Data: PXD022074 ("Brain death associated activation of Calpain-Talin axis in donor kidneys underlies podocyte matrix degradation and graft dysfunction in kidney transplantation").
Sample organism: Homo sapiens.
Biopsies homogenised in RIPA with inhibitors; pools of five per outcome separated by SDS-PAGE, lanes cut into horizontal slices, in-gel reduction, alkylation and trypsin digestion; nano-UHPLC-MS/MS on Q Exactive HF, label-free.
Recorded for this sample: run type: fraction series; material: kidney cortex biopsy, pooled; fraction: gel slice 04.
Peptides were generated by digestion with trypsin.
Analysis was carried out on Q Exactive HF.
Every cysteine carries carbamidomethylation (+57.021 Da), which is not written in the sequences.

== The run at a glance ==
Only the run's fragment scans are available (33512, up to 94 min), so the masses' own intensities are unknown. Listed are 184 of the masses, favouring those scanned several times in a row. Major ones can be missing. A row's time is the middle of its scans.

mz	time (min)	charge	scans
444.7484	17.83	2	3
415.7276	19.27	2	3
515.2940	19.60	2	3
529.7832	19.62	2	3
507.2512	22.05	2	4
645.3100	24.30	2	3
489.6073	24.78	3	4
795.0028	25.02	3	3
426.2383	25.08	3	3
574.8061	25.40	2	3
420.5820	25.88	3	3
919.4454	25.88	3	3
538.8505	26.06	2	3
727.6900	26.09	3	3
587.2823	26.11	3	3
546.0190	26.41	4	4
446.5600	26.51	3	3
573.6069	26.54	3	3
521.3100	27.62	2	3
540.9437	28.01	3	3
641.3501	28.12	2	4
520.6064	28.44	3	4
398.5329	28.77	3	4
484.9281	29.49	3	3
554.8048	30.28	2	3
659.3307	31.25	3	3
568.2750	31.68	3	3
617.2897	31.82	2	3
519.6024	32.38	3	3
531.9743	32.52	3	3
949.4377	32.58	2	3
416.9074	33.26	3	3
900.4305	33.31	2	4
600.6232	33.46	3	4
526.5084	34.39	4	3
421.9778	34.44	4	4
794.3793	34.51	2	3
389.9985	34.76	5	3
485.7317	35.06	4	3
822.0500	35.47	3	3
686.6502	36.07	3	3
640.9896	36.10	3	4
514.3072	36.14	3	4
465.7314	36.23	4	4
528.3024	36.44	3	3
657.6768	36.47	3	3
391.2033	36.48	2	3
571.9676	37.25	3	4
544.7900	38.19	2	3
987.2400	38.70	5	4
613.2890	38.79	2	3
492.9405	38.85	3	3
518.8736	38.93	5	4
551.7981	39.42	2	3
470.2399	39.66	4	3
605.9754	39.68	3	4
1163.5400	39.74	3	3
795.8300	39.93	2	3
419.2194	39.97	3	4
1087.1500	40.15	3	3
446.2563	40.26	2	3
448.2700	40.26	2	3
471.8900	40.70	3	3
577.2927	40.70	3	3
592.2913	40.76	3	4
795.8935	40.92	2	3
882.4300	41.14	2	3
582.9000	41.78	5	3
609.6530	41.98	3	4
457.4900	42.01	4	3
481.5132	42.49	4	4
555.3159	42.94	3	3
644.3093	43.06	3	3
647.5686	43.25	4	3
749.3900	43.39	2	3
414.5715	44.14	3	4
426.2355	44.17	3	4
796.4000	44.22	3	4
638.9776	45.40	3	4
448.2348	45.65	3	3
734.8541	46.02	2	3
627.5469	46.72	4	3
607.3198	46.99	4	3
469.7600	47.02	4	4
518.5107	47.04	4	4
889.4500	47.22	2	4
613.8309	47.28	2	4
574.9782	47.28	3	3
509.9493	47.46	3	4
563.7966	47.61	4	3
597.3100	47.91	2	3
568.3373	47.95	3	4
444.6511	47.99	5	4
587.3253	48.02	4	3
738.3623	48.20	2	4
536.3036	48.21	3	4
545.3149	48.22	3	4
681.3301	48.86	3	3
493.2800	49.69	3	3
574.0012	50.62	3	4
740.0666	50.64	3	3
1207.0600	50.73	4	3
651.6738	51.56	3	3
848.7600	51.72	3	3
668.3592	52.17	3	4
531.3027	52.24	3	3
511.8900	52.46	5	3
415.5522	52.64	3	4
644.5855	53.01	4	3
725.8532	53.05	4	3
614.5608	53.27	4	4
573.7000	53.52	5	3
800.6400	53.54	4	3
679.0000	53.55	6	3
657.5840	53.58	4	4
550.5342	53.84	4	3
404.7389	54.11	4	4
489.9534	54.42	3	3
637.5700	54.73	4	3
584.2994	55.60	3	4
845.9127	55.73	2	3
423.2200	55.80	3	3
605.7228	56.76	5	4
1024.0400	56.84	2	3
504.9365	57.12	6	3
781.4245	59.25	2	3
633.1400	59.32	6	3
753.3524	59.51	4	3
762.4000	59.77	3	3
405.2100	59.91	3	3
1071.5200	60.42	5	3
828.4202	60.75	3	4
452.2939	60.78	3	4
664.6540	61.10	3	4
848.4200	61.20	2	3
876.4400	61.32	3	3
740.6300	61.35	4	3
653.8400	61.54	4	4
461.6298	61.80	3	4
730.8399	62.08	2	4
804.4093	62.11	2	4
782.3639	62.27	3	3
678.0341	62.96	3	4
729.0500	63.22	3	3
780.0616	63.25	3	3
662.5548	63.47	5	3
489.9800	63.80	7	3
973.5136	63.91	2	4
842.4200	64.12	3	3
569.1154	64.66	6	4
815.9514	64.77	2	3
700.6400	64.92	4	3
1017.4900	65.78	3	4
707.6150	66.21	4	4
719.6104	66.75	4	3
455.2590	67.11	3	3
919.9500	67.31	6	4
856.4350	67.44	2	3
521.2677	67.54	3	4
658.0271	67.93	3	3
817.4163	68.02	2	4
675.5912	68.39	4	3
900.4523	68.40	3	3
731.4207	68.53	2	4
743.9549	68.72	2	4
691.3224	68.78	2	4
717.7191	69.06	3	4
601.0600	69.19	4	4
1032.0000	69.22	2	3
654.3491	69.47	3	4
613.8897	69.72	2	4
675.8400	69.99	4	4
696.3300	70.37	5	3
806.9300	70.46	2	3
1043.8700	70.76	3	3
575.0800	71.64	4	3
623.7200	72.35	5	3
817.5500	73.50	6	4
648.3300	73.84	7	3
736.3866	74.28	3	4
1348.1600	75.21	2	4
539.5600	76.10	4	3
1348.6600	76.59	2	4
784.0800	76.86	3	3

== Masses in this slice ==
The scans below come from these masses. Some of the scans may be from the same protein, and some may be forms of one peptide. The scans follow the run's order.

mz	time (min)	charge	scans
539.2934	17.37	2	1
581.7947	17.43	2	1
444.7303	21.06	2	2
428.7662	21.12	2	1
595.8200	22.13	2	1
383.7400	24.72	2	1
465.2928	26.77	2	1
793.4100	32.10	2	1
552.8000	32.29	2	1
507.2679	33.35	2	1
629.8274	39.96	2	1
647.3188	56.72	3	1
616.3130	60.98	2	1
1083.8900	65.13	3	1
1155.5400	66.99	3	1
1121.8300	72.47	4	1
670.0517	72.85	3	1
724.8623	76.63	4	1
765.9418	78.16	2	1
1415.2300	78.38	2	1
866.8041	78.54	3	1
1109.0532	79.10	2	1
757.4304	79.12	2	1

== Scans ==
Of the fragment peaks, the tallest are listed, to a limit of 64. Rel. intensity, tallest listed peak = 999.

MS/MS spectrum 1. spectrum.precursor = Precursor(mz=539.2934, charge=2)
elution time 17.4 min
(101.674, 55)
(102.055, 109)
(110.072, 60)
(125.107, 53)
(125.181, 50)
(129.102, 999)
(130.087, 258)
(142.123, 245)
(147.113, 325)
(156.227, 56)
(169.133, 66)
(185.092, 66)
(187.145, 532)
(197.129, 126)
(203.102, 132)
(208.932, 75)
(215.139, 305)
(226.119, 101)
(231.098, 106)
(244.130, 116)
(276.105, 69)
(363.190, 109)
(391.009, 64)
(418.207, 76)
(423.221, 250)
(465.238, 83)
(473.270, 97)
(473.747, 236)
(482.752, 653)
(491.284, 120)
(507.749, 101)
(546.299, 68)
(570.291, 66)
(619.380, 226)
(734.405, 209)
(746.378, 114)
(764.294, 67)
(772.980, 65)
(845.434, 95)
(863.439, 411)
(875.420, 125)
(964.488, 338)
Best match: LTEDKKSEK
Confidence: 0.99
Alternative assignments: none found
Protein: Inositol 1,4,5-trisphosphate-gated calcium channel ITPR1 (ITPR1, Q14643)
Marked peaks: 147.11 -> y1+; 363.19 -> y3+; 491.28 -> y4+; 619.38 -> y5+; 734.41 -> y6+; 863.44 -> y7+; 964.49 -> y8+; 482.75 -> y8++; 215.14 -> b2+; 129.10 -> y1-H2O+; 130.09 -> y1-NH3+; 473.27 -> y4-H2O+; 845.43 -> y7-H2O+; 423.22 -> y7-H2O++; 473.75 -> y8-H2O++; 197.13 -> b2-H2O+; 187.15 -> a2+; 203.10 -> int(TE-CO); 231.10 -> int(TE); 244.13 -> int(DK); 102.06 -> immonium E

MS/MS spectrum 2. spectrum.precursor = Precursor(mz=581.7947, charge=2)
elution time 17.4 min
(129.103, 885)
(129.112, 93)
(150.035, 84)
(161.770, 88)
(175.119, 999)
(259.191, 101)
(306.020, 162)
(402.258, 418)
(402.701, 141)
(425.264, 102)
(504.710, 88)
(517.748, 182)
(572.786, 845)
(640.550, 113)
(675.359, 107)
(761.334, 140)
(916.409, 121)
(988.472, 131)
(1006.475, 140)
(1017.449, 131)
Best match: KTEESADARR
Confidence: 0.99
Alternative assignments: none found
Protein: Laminin subunit beta-1 (LAMB1, P07942)
Marked peaks: 175.12 -> y1+; 402.26 -> y3+; 675.36 -> y6+; 402.70 -> y7++; 517.75 -> y9++; 761.33 -> b7+; 988.47 -> b9+; 916.41 -> y8-NH3+; 572.79 -> p-H2O++

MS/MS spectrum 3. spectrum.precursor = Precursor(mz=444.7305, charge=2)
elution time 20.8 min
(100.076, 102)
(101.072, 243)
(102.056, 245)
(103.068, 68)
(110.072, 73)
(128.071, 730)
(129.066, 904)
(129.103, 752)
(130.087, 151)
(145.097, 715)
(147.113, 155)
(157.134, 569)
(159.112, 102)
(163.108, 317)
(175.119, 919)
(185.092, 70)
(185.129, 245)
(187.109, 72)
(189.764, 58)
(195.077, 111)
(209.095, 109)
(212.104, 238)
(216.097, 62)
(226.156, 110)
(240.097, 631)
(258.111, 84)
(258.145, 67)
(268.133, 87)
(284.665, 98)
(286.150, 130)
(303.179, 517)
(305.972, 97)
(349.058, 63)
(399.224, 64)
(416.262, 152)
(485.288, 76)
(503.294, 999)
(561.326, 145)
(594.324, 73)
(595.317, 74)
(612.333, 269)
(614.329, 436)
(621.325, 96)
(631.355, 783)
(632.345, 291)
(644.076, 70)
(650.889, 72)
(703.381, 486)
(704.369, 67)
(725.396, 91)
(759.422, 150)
Best match: EQQSLQR
Confidence: 0.99
Alternative assignments: none found
Protein: Transport and Golgi organization protein 1 homolog (MIA3, Q5JRA6)
Marked peaks: 175.12 -> y1+; 303.18 -> y2+; 416.26 -> y3+; 503.29 -> y4+; 631.36 -> y5+; 759.42 -> y6+; 258.11 -> b2+; 286.15 -> y2-NH3+; 485.29 -> y4-H2O+; 614.33 -> y5-NH3+; 240.10 -> b2-H2O+; 102.06 -> a1+; 101.07 -> immonium Q

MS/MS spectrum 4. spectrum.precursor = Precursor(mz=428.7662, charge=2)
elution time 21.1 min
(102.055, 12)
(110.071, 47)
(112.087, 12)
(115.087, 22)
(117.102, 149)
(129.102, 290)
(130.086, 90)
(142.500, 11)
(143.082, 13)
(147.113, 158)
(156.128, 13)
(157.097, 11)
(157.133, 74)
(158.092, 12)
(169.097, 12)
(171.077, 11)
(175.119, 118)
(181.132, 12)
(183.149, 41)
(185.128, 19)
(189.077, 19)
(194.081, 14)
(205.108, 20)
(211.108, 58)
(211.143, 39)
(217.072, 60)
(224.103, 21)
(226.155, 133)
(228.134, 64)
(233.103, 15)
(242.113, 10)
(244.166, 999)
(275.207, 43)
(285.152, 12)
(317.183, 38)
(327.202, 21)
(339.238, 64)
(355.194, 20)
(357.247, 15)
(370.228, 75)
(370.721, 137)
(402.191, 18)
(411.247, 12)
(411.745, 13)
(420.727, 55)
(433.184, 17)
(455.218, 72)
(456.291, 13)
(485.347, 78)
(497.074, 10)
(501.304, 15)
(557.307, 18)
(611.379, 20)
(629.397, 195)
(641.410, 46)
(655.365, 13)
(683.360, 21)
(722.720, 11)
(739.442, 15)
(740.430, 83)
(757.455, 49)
Best match: VQGSPLKK
Confidence: 0.99
Alternative assignments: none found
Protein: A-kinase anchor protein 12 (AKAP12, Q02952)
Marked peaks: 147.11 -> y1+; 275.21 -> y2+; 485.35 -> y4+; 629.40 -> y6+; 757.46 -> y7+; 228.13 -> b2+; 285.15 -> b3+; 129.10 -> y1-H2O+; 130.09 -> y1-NH3+; 739.44 -> y7-H2O+; 740.43 -> y7-NH3+; 370.23 -> y7-H2O++; 370.72 -> y7-NH3++; 211.11 -> b2-NH3+; 224.10 -> int(GSP-H2O); 242.11 -> int(GSP); 339.24 -> int(PLK)

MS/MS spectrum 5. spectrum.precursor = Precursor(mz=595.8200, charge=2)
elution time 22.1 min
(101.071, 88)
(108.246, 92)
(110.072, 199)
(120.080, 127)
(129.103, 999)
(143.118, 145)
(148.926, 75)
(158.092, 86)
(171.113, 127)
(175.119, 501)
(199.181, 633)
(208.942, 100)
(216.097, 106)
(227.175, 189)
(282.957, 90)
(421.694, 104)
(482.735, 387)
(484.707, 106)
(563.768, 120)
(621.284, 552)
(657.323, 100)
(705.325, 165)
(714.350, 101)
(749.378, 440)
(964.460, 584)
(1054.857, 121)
Best match: LLSQKTESER
Confidence: 0.90
Alternative assignments: none found
Protein: Envoplakin (EVPL, Q92817)
Marked peaks: 175.12 -> y1+; 621.28 -> y5+; 749.38 -> y6+; 964.46 -> y8+; 482.74 -> y8++; 227.18 -> b2+; 158.09 -> y1-NH3+; 199.18 -> a2+; 216.10 -> int(SQ); 101.07 -> immonium Q

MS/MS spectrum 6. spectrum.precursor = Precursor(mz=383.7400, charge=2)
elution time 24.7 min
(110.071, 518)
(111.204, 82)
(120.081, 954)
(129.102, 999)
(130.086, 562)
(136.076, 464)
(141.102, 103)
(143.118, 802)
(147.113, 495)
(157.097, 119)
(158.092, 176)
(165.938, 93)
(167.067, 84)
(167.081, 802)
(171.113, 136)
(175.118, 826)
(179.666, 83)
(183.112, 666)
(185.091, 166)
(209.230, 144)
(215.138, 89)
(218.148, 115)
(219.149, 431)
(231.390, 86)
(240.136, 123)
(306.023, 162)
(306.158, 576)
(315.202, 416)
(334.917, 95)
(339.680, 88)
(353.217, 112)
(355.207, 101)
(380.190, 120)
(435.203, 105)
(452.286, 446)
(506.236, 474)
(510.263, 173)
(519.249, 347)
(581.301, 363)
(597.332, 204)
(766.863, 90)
Best match: unidentified

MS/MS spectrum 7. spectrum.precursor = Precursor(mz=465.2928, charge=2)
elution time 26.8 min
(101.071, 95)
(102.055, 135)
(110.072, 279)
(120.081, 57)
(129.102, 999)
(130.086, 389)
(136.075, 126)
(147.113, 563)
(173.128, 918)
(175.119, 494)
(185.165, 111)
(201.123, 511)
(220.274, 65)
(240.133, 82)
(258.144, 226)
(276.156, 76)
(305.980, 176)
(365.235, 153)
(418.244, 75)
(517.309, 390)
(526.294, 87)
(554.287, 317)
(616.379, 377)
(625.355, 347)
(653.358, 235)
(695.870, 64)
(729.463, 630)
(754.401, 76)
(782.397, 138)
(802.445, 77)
Best match: TVLVVKDR
Confidence: 0.99
Alternative assignments: none found
Protein: Transport and Golgi organization protein 1 homolog (MIA3, Q5JRA6)
Marked peaks: 175.12 -> y1+; 418.24 -> y3+; 517.31 -> y4+; 616.38 -> y5+; 729.46 -> y6+; 365.24 -> y6++; 201.12 -> b2+; 173.13 -> a2+

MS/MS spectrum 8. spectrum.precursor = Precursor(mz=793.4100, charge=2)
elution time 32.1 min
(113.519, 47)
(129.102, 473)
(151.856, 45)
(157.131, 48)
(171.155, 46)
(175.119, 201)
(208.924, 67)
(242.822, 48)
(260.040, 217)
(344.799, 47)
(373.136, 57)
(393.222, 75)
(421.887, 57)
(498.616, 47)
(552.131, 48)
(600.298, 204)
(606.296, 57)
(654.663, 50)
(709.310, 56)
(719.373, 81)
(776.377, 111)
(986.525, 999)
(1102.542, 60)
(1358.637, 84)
Best match: KVEQDPGLLQESSR
Confidence: 0.90
Alternative assignments: none found
Protein: Envoplakin (EVPL, Q92817)
Marked peaks: 175.12 -> y1+; 606.30 -> y5+; 719.37 -> y6+; 986.53 -> y9+; 1358.64 -> y12+; 600.30 -> b5+; 373.14 -> int(EQD)

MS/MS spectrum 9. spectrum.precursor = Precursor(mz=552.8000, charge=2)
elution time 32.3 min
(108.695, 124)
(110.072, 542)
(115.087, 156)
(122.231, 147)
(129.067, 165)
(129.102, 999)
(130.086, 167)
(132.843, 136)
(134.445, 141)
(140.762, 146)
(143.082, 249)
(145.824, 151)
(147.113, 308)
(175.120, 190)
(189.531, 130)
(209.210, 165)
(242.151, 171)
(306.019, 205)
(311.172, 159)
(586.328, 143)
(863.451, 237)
Best match: no confident match

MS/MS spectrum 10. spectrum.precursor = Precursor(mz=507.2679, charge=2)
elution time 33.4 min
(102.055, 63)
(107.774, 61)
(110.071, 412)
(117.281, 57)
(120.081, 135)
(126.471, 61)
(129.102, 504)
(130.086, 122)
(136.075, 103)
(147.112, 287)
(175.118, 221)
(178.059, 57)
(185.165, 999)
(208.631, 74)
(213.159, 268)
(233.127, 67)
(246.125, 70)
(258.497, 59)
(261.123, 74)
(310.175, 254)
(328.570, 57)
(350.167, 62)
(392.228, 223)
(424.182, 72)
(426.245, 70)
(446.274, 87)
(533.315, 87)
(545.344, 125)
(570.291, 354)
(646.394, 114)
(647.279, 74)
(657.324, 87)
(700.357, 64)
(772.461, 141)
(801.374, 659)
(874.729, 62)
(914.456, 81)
Best match: VLSGSPYYK
Confidence: 0.99
Alternative assignments: none found
Protein: NBAS subunit of NRZ tethering complex (NBAS, A2RRP1)
Marked peaks: 147.11 -> y1+; 310.18 -> y2+; 570.29 -> y4+; 657.32 -> y5+; 801.37 -> y7+; 914.46 -> y8+; 213.16 -> b2+; 129.10 -> y1-H2O+; 130.09 -> y1-NH3+; 185.17 -> a2+; 233.13 -> int(PY-CO); 261.12 -> int(PY); 424.18 -> int(PYY); 136.08 -> immonium Y

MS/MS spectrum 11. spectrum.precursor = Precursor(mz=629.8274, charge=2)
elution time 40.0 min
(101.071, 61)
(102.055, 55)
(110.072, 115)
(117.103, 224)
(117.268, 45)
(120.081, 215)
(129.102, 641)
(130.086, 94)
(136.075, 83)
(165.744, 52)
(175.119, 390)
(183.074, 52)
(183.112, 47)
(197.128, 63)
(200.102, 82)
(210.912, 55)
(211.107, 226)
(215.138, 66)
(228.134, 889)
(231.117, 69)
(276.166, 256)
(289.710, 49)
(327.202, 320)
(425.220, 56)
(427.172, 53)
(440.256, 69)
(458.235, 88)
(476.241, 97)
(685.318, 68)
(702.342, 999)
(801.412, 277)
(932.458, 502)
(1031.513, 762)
Best match: VQVMVPEAETR
Confidence: 0.99
Alternative assignments: none found
Protein: BOS complex subunit NOMO2 (NOMO2, Q5JPE7) (or a close relative)
Marked peaks: 175.12 -> y1+; 276.17 -> y2+; 476.24 -> y4+; 702.34 -> y6+; 801.41 -> y7+; 932.46 -> y8+; 1031.51 -> y9+; 228.13 -> b2+; 327.20 -> b3+; 458.24 -> b4+; 685.32 -> y6-NH3+; 211.11 -> b2-NH3+; 197.13 -> int(VP); 231.12 -> int(VM); 101.07 -> immonium Q; 102.06 -> immonium E

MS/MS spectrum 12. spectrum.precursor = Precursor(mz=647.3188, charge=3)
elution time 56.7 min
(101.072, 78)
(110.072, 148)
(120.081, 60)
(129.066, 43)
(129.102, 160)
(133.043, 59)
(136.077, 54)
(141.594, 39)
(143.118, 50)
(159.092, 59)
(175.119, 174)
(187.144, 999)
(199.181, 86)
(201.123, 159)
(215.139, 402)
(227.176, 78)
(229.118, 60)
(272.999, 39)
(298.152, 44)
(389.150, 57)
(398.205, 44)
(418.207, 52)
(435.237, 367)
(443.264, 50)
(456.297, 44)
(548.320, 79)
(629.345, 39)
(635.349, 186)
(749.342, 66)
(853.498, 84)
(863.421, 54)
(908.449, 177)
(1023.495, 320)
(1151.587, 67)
Best match: TLVECWKDCLSIPYR
Confidence: 0.99
Alternative assignments: none found
Protein: DNA-dependent protein kinase catalytic subunit (PRKDC, P78527)
Marked peaks: 175.12 -> y1+; 435.24 -> y3+; 548.32 -> y4+; 635.35 -> y5+; 908.45 -> y7+; 1023.50 -> y8+; 1151.59 -> y9+; 749.34 -> y11++; 863.42 -> y13++; 215.14 -> b2+; 418.21 -> y3-NH3+; 187.14 -> a2+; 201.12 -> int(LS); 229.12 -> int(VE); 389.15 -> int(VEC); 133.04 -> immonium C(cam); 136.08 -> immonium Y; 159.09 -> immonium W

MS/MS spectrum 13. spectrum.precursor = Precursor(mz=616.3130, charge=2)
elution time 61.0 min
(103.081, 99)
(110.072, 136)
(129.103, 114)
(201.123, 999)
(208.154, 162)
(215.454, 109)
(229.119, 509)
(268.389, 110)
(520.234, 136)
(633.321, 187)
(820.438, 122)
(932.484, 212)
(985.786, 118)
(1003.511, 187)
Best match: DLADALLDTER
Confidence: 0.90
Alternative assignments: none found
Protein: Autophagy-related protein 2 homolog A (ATG2A, Q2TAZ0)
Marked peaks: 520.23 -> y4+; 633.32 -> y5+; 932.48 -> y8+; 1003.51 -> y9+; 229.12 -> b2+; 201.12 -> a2+

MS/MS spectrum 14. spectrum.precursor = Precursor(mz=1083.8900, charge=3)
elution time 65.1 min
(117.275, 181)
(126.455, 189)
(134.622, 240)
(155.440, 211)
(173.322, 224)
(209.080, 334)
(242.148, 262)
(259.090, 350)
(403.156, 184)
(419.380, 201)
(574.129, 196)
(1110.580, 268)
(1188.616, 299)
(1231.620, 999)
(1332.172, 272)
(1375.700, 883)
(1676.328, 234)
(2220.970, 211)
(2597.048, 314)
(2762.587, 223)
Best match: EEIQSSISGVTAAYNREQLWLAN[Deamidated]EGLITR
Confidence: 0.25
Alternative assignments: EEIQSSISGVTAAYN[Deamidated]REQLWLANEGLITR, 0.20; EEIQSSISGVTAAYNREQ[Deamidated]LWLANEGLITR, 0.05
Same sequence; the site is what is uncertain.
Protein: Ras GTPase-activating-like protein IQGAP1 (IQGAP1, P46940), if the peptide is right
Marked peaks for the leading candidate: 1110.58 -> y19++; 1332.17 -> y24++; 1375.70 -> y25++; 259.09 -> b2+; 1188.62 -> b21++

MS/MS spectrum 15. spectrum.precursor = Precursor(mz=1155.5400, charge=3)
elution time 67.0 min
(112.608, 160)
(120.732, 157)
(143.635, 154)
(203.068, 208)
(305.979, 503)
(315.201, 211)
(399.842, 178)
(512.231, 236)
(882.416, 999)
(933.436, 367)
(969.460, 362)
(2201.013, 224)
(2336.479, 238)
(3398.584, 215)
Best match: GADDGRFTLPGEIDIDSISYEELSPPDEEPAK selected as M+2
Confidence: 0.60
Alternative assignments: none found
Protein: NBAS subunit of NRZ tethering complex (NBAS, A2RRP1), if the peptide is right
Marked peaks: 315.20 -> y3+; 882.42 -> y8+; 969.46 -> y9+; 933.44 -> b9+; 203.07 -> int(DS); 512.23 -> int(PGEID)

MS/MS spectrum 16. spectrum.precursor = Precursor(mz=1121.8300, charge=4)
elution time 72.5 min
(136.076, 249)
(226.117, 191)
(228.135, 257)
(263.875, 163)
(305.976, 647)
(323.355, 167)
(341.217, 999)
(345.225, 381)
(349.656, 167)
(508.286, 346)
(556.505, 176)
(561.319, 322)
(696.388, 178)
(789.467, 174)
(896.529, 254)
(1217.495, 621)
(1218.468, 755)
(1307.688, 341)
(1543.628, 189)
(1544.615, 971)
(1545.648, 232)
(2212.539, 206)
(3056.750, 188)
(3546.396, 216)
Best match: SKTTEIIHSTLNPTWDQTIIFDEVEIYGEPQTVLQNPPK selected as M+2
Confidence: 0.50
Alternative assignments: SKTTEIIHSTLN[Deamidated]PTWDQTIIFDEVEIYGEPQTVLQNPPK selected as M+1, 0.05
Either deamidation, or the instrument picked a heavier isotope.
Protein: Myoferlin (MYOF, Q9NZM1), if the peptide is right
Marked peaks for the leading candidate: 341.22 -> y3+; 228.14 -> y4++; 896.53 -> y8+; 561.32 -> y10++; 1307.69 -> y12+; 136.08 -> immonium Y

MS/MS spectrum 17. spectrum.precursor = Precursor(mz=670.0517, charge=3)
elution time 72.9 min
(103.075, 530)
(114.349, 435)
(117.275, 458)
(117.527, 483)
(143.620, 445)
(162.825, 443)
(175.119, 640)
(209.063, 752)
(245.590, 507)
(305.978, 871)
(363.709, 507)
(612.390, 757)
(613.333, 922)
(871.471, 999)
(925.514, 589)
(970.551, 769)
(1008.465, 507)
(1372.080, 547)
Best match: RVEDILQALVVCPNLLR
Confidence: 0.90
Alternative assignments: none found
Protein: Zinc finger FYVE domain-containing protein 26 (ZFYVE26, Q68DK2)
Marked peaks: 175.12 -> y1+; 612.39 -> y5+; 871.47 -> y7+; 970.55 -> y8+; 613.33 -> b5+; 363.71 -> b6++; 925.51 -> b8+

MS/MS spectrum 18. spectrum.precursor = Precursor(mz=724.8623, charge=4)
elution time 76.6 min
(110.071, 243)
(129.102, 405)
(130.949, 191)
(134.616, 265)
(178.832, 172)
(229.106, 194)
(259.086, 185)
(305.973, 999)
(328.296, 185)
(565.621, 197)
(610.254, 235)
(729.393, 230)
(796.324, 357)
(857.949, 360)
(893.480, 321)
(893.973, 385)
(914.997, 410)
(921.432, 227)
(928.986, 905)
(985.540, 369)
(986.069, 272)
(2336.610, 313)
Best match: FRPSLEERLESIISGAALMADSSCTR
Confidence: 0.90
Alternative assignments: none found
Protein: Catenin alpha-1 (CTNNA1, P35221) (or a close relative)
Marked peaks: 610.25 -> y5+; 796.32 -> y7+; 729.39 -> b12++; 857.95 -> b15++; 893.48 -> b16++; 928.99 -> b17++; 985.54 -> b18++

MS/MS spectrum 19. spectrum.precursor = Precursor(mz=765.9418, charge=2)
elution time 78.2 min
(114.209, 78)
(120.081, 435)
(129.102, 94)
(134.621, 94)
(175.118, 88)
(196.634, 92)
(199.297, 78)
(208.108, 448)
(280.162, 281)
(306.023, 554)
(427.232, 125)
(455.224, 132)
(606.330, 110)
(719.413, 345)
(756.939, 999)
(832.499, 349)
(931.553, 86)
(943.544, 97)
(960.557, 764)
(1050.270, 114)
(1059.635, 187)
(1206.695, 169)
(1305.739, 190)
Best match: QPVFVQLLQGVFR
Confidence: 0.99
Alternative assignments: none found
Protein: Inositol 1,4,5-trisphosphate-gated calcium channel ITPR1 (ITPR1, Q14643)
Marked peaks: 175.12 -> y1+; 606.33 -> y5+; 719.41 -> y6+; 832.50 -> y7+; 960.56 -> y8+; 1059.64 -> y9+; 1206.70 -> y10+; 1305.74 -> y11+; 943.54 -> y8-NH3+; 208.11 -> b2-H2O+; 455.22 -> b4-NH3+; 756.94 -> p-H2O++; 120.08 -> immonium F

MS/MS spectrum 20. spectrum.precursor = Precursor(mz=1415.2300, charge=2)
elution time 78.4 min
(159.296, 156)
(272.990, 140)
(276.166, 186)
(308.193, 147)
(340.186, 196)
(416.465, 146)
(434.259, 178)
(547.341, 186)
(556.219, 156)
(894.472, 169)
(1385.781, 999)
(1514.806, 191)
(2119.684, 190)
Best match: LTDENMSPLEALEPVLSSQNILSISK selected as M+1
Confidence: 0.45
Alternative assignments: LTDEN[Deamidated]MSPLEALEPVLSSQNILSISK, 0.15
Either deamidation, or the instrument picked a heavier isotope.
Protein: NBAS subunit of NRZ tethering complex (NBAS, A2RRP1), if the peptide is right
Marked peaks for the leading candidate: 434.26 -> y4+; 547.34 -> y5+; 1385.78 -> y13+; 556.22 -> b5-NH3+; 340.19 -> int(PLE)

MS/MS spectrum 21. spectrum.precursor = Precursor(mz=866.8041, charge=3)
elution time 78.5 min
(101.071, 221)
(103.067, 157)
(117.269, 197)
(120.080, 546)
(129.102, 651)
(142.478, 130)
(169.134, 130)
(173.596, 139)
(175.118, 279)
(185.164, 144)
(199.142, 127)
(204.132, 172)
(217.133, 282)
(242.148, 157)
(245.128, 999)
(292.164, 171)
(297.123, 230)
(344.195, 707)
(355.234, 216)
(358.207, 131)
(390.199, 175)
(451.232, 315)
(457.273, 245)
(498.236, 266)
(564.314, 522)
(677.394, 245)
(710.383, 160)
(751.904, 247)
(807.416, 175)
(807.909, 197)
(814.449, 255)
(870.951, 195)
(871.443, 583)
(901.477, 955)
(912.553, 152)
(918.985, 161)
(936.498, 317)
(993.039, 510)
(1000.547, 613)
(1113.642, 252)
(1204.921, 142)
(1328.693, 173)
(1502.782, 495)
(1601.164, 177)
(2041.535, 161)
Best match: VGNPFVLLQQSSSQLVSHLLFER
Confidence: 0.99
Alternative assignments: none found
Protein: Zinc finger FYVE domain-containing protein 26 (ZFYVE26, Q68DK2)
Marked peaks: 175.12 -> y1+; 451.23 -> y3+; 564.31 -> y4+; 677.39 -> y5+; 814.45 -> y6+; 901.48 -> y7+; 1000.55 -> y8+; 1113.64 -> y9+; 1502.78 -> y13+; 751.90 -> y13++; 936.50 -> y16++; 993.04 -> y17++; 807.42 -> y14-NH3++; 870.95 -> y15-H2O++; 871.44 -> y15-NH3++; 498.24 -> b5-NH3+; 710.38 -> b7-NH3+; 129.10 -> a2+; 217.13 -> int(PF-CO); 242.15 -> int(LQ); 245.13 -> int(PF); 344.20 -> int(PFV); 355.23 -> int(LLQ); 390.20 -> int(LFE); 101.07 -> immonium Q; 120.08 -> immonium F

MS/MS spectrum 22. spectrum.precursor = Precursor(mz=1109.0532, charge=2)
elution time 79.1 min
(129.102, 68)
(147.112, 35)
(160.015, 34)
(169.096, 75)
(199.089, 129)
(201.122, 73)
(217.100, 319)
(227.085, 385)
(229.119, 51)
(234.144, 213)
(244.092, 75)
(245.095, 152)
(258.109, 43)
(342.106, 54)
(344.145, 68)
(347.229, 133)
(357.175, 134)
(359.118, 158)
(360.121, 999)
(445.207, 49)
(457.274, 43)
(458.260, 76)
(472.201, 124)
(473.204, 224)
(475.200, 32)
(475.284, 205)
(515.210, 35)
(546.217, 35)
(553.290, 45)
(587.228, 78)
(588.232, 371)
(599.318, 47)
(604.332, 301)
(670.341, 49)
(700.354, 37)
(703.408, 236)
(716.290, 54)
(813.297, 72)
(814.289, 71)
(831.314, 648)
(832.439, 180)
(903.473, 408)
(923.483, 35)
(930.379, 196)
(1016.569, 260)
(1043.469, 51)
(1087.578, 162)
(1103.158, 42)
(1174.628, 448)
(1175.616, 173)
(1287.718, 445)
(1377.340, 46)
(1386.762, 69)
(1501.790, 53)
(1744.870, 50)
Best match: [Delta:H(2)C(2)]-AM[Oxidation]DLDQDVLSALAEVEQLSK
Confidence: 0.90
Alternative assignments: none found
Protein: Laminin subunit beta-1 (LAMB1, P07942)
Marked peaks: 147.11 -> y1+; 234.14 -> y2+; 347.23 -> y3+; 475.28 -> y4+; 604.33 -> y5+; 703.41 -> y6+; 832.44 -> y7+; 903.47 -> y8+; 1016.57 -> y9+; 1087.58 -> y10+; 1174.63 -> y11+; 1287.72 -> y12+; 1386.76 -> y13+; 1501.79 -> y14+; 1744.87 -> y16+; 245.10 -> b2+; 360.12 -> b3+; 473.20 -> b4+; 588.23 -> b5+; 716.29 -> b6+; 831.31 -> b7+; 930.38 -> b8+; 1043.47 -> b9+; 129.10 -> y1-H2O+; 457.27 -> y4-H2O+; 458.26 -> y4-NH3+; 227.09 -> b2-H2O+; 342.11 -> b3-H2O+; 813.30 -> b7-H2O+; 814.29 -> b7-NH3+; 217.10 -> a2+; 445.21 -> a4+; 201.12 -> int(LS); 229.12 -> int(DL); 244.09 -> int(DQ); 258.11 -> int(EQ); 344.15 -> int(DLD); 357.18 -> int(LDQ); 359.12 -> int(DQD); 472.20 -> int(DLDQ)

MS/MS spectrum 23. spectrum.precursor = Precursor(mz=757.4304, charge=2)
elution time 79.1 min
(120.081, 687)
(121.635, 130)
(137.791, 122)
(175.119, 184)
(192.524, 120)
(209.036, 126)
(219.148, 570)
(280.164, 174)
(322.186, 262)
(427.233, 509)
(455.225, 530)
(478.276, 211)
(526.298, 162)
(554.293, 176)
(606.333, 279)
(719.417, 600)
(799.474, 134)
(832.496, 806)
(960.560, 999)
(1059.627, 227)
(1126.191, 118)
Relative to scan 19, this peptide measures about 17.02 Da lighter. Recurring here: that scan's y1+, y5+, y6+, y7+, y8+ and y9+.
Best match: [Gln->pyro-Glu]-QPVFVQLLQGVFR
Confidence: 0.99
Alternative assignments: none found
Protein: Inositol 1,4,5-trisphosphate-gated calcium channel ITPR1 (ITPR1, Q14643)
Marked peaks: 175.12 -> y1+; 322.19 -> y2+; 478.28 -> y4+; 606.33 -> y5+; 719.42 -> y6+; 832.50 -> y7+; 960.56 -> y8+; 1059.63 -> y9+; 455.23 -> b4+; 554.29 -> b5+; 280.16 -> a3+; 427.23 -> a4+; 526.30 -> a5+; 120.08 -> immonium F

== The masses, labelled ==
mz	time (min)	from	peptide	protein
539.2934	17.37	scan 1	LTEDKKSEK	ITPR1
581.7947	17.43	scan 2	KTEESADARR	LAMB1
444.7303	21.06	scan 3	EQQSLQR	MIA3
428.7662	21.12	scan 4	VQGSPLKK	AKAP12
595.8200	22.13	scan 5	LLSQKTESER	EVPL
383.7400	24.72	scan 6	not assigned	-
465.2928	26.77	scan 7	TVLVVKDR	MIA3
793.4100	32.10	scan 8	KVEQDPGLLQESSR	EVPL
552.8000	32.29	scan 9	not assigned	-
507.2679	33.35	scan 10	VLSGSPYYK	NBAS
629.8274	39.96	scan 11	VQVMVPEAETR	NOMO2 (or a close relative)
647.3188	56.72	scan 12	TLVECWKDCLSIPYR	PRKDC
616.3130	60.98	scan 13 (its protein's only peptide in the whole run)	DLADALLDTER	ATG2A (rests on one peptide)
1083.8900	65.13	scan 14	EEIQSSISGVTAAYNREQLWLAN[Deamidated]EGLITR (only a guess)	IQGAP1, if the peptide is right
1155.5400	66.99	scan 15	GADDGRFTLPGEIDIDSISYEELSPPDEEPAK selected as M+2 (uncertain)	NBAS, if the peptide is right
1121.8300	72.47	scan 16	SKTTEIIHSTLNPTWDQTIIFDEVEIYGEPQTVLQNPPK selected as M+2 (uncertain)	MYOF, if the peptide is right
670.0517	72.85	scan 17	RVEDILQALVVCPNLLR	ZFYVE26
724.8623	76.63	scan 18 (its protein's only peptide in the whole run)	FRPSLEERLESIISGAALMADSSCTR	CTNNA1 (or a close relative) (rests on one peptide)
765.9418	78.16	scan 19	QPVFVQLLQGVFR	ITPR1
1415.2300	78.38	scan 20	LTDENMSPLEALEPVLSSQNILSISK selected as M+1 (only a guess)	NBAS, if the peptide is right
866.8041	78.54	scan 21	VGNPFVLLQQSSSQLVSHLLFER	ZFYVE26
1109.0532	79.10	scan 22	[Delta:H(2)C(2)]-AM[Oxidation]DLDQDVLSALAEVEQLSK	LAMB1
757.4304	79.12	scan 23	[Gln->pyro-Glu]-QPVFVQLLQGVFR	ITPR1

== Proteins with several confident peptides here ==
- Scans 1, 19 and 23: 2 peptides of Inositol 1,4,5-trisphosphate-gated calcium channel ITPR1 (ITPR1, Q14643). These scans cover residues 1515-1527 and 1855-1863 of its 2758 residues.
- Scans 2 and 22: 2 peptides of Laminin subunit beta-1 (LAMB1, P07942). These scans cover residues 1444-1463 and 1708-1717 of its 1786 residues.
- Scans 3 and 7: 2 peptides of Transport and Golgi organization protein 1 homolog (MIA3, Q5JRA6). These scans cover residues 932-938 and 1200-1207 of its 1907 residues.
- Scans 5 and 8: 2 peptides of Envoplakin (EVPL, Q92817). These scans cover residues 1141-1154 and 1619-1628 of its 2033 residues.
- Scans 17 and 21: 2 peptides of Zinc finger FYVE domain-containing protein 26 (ZFYVE26, Q68DK2). These scans cover residues 49-65 and 1181-1203 of its 2539 residues.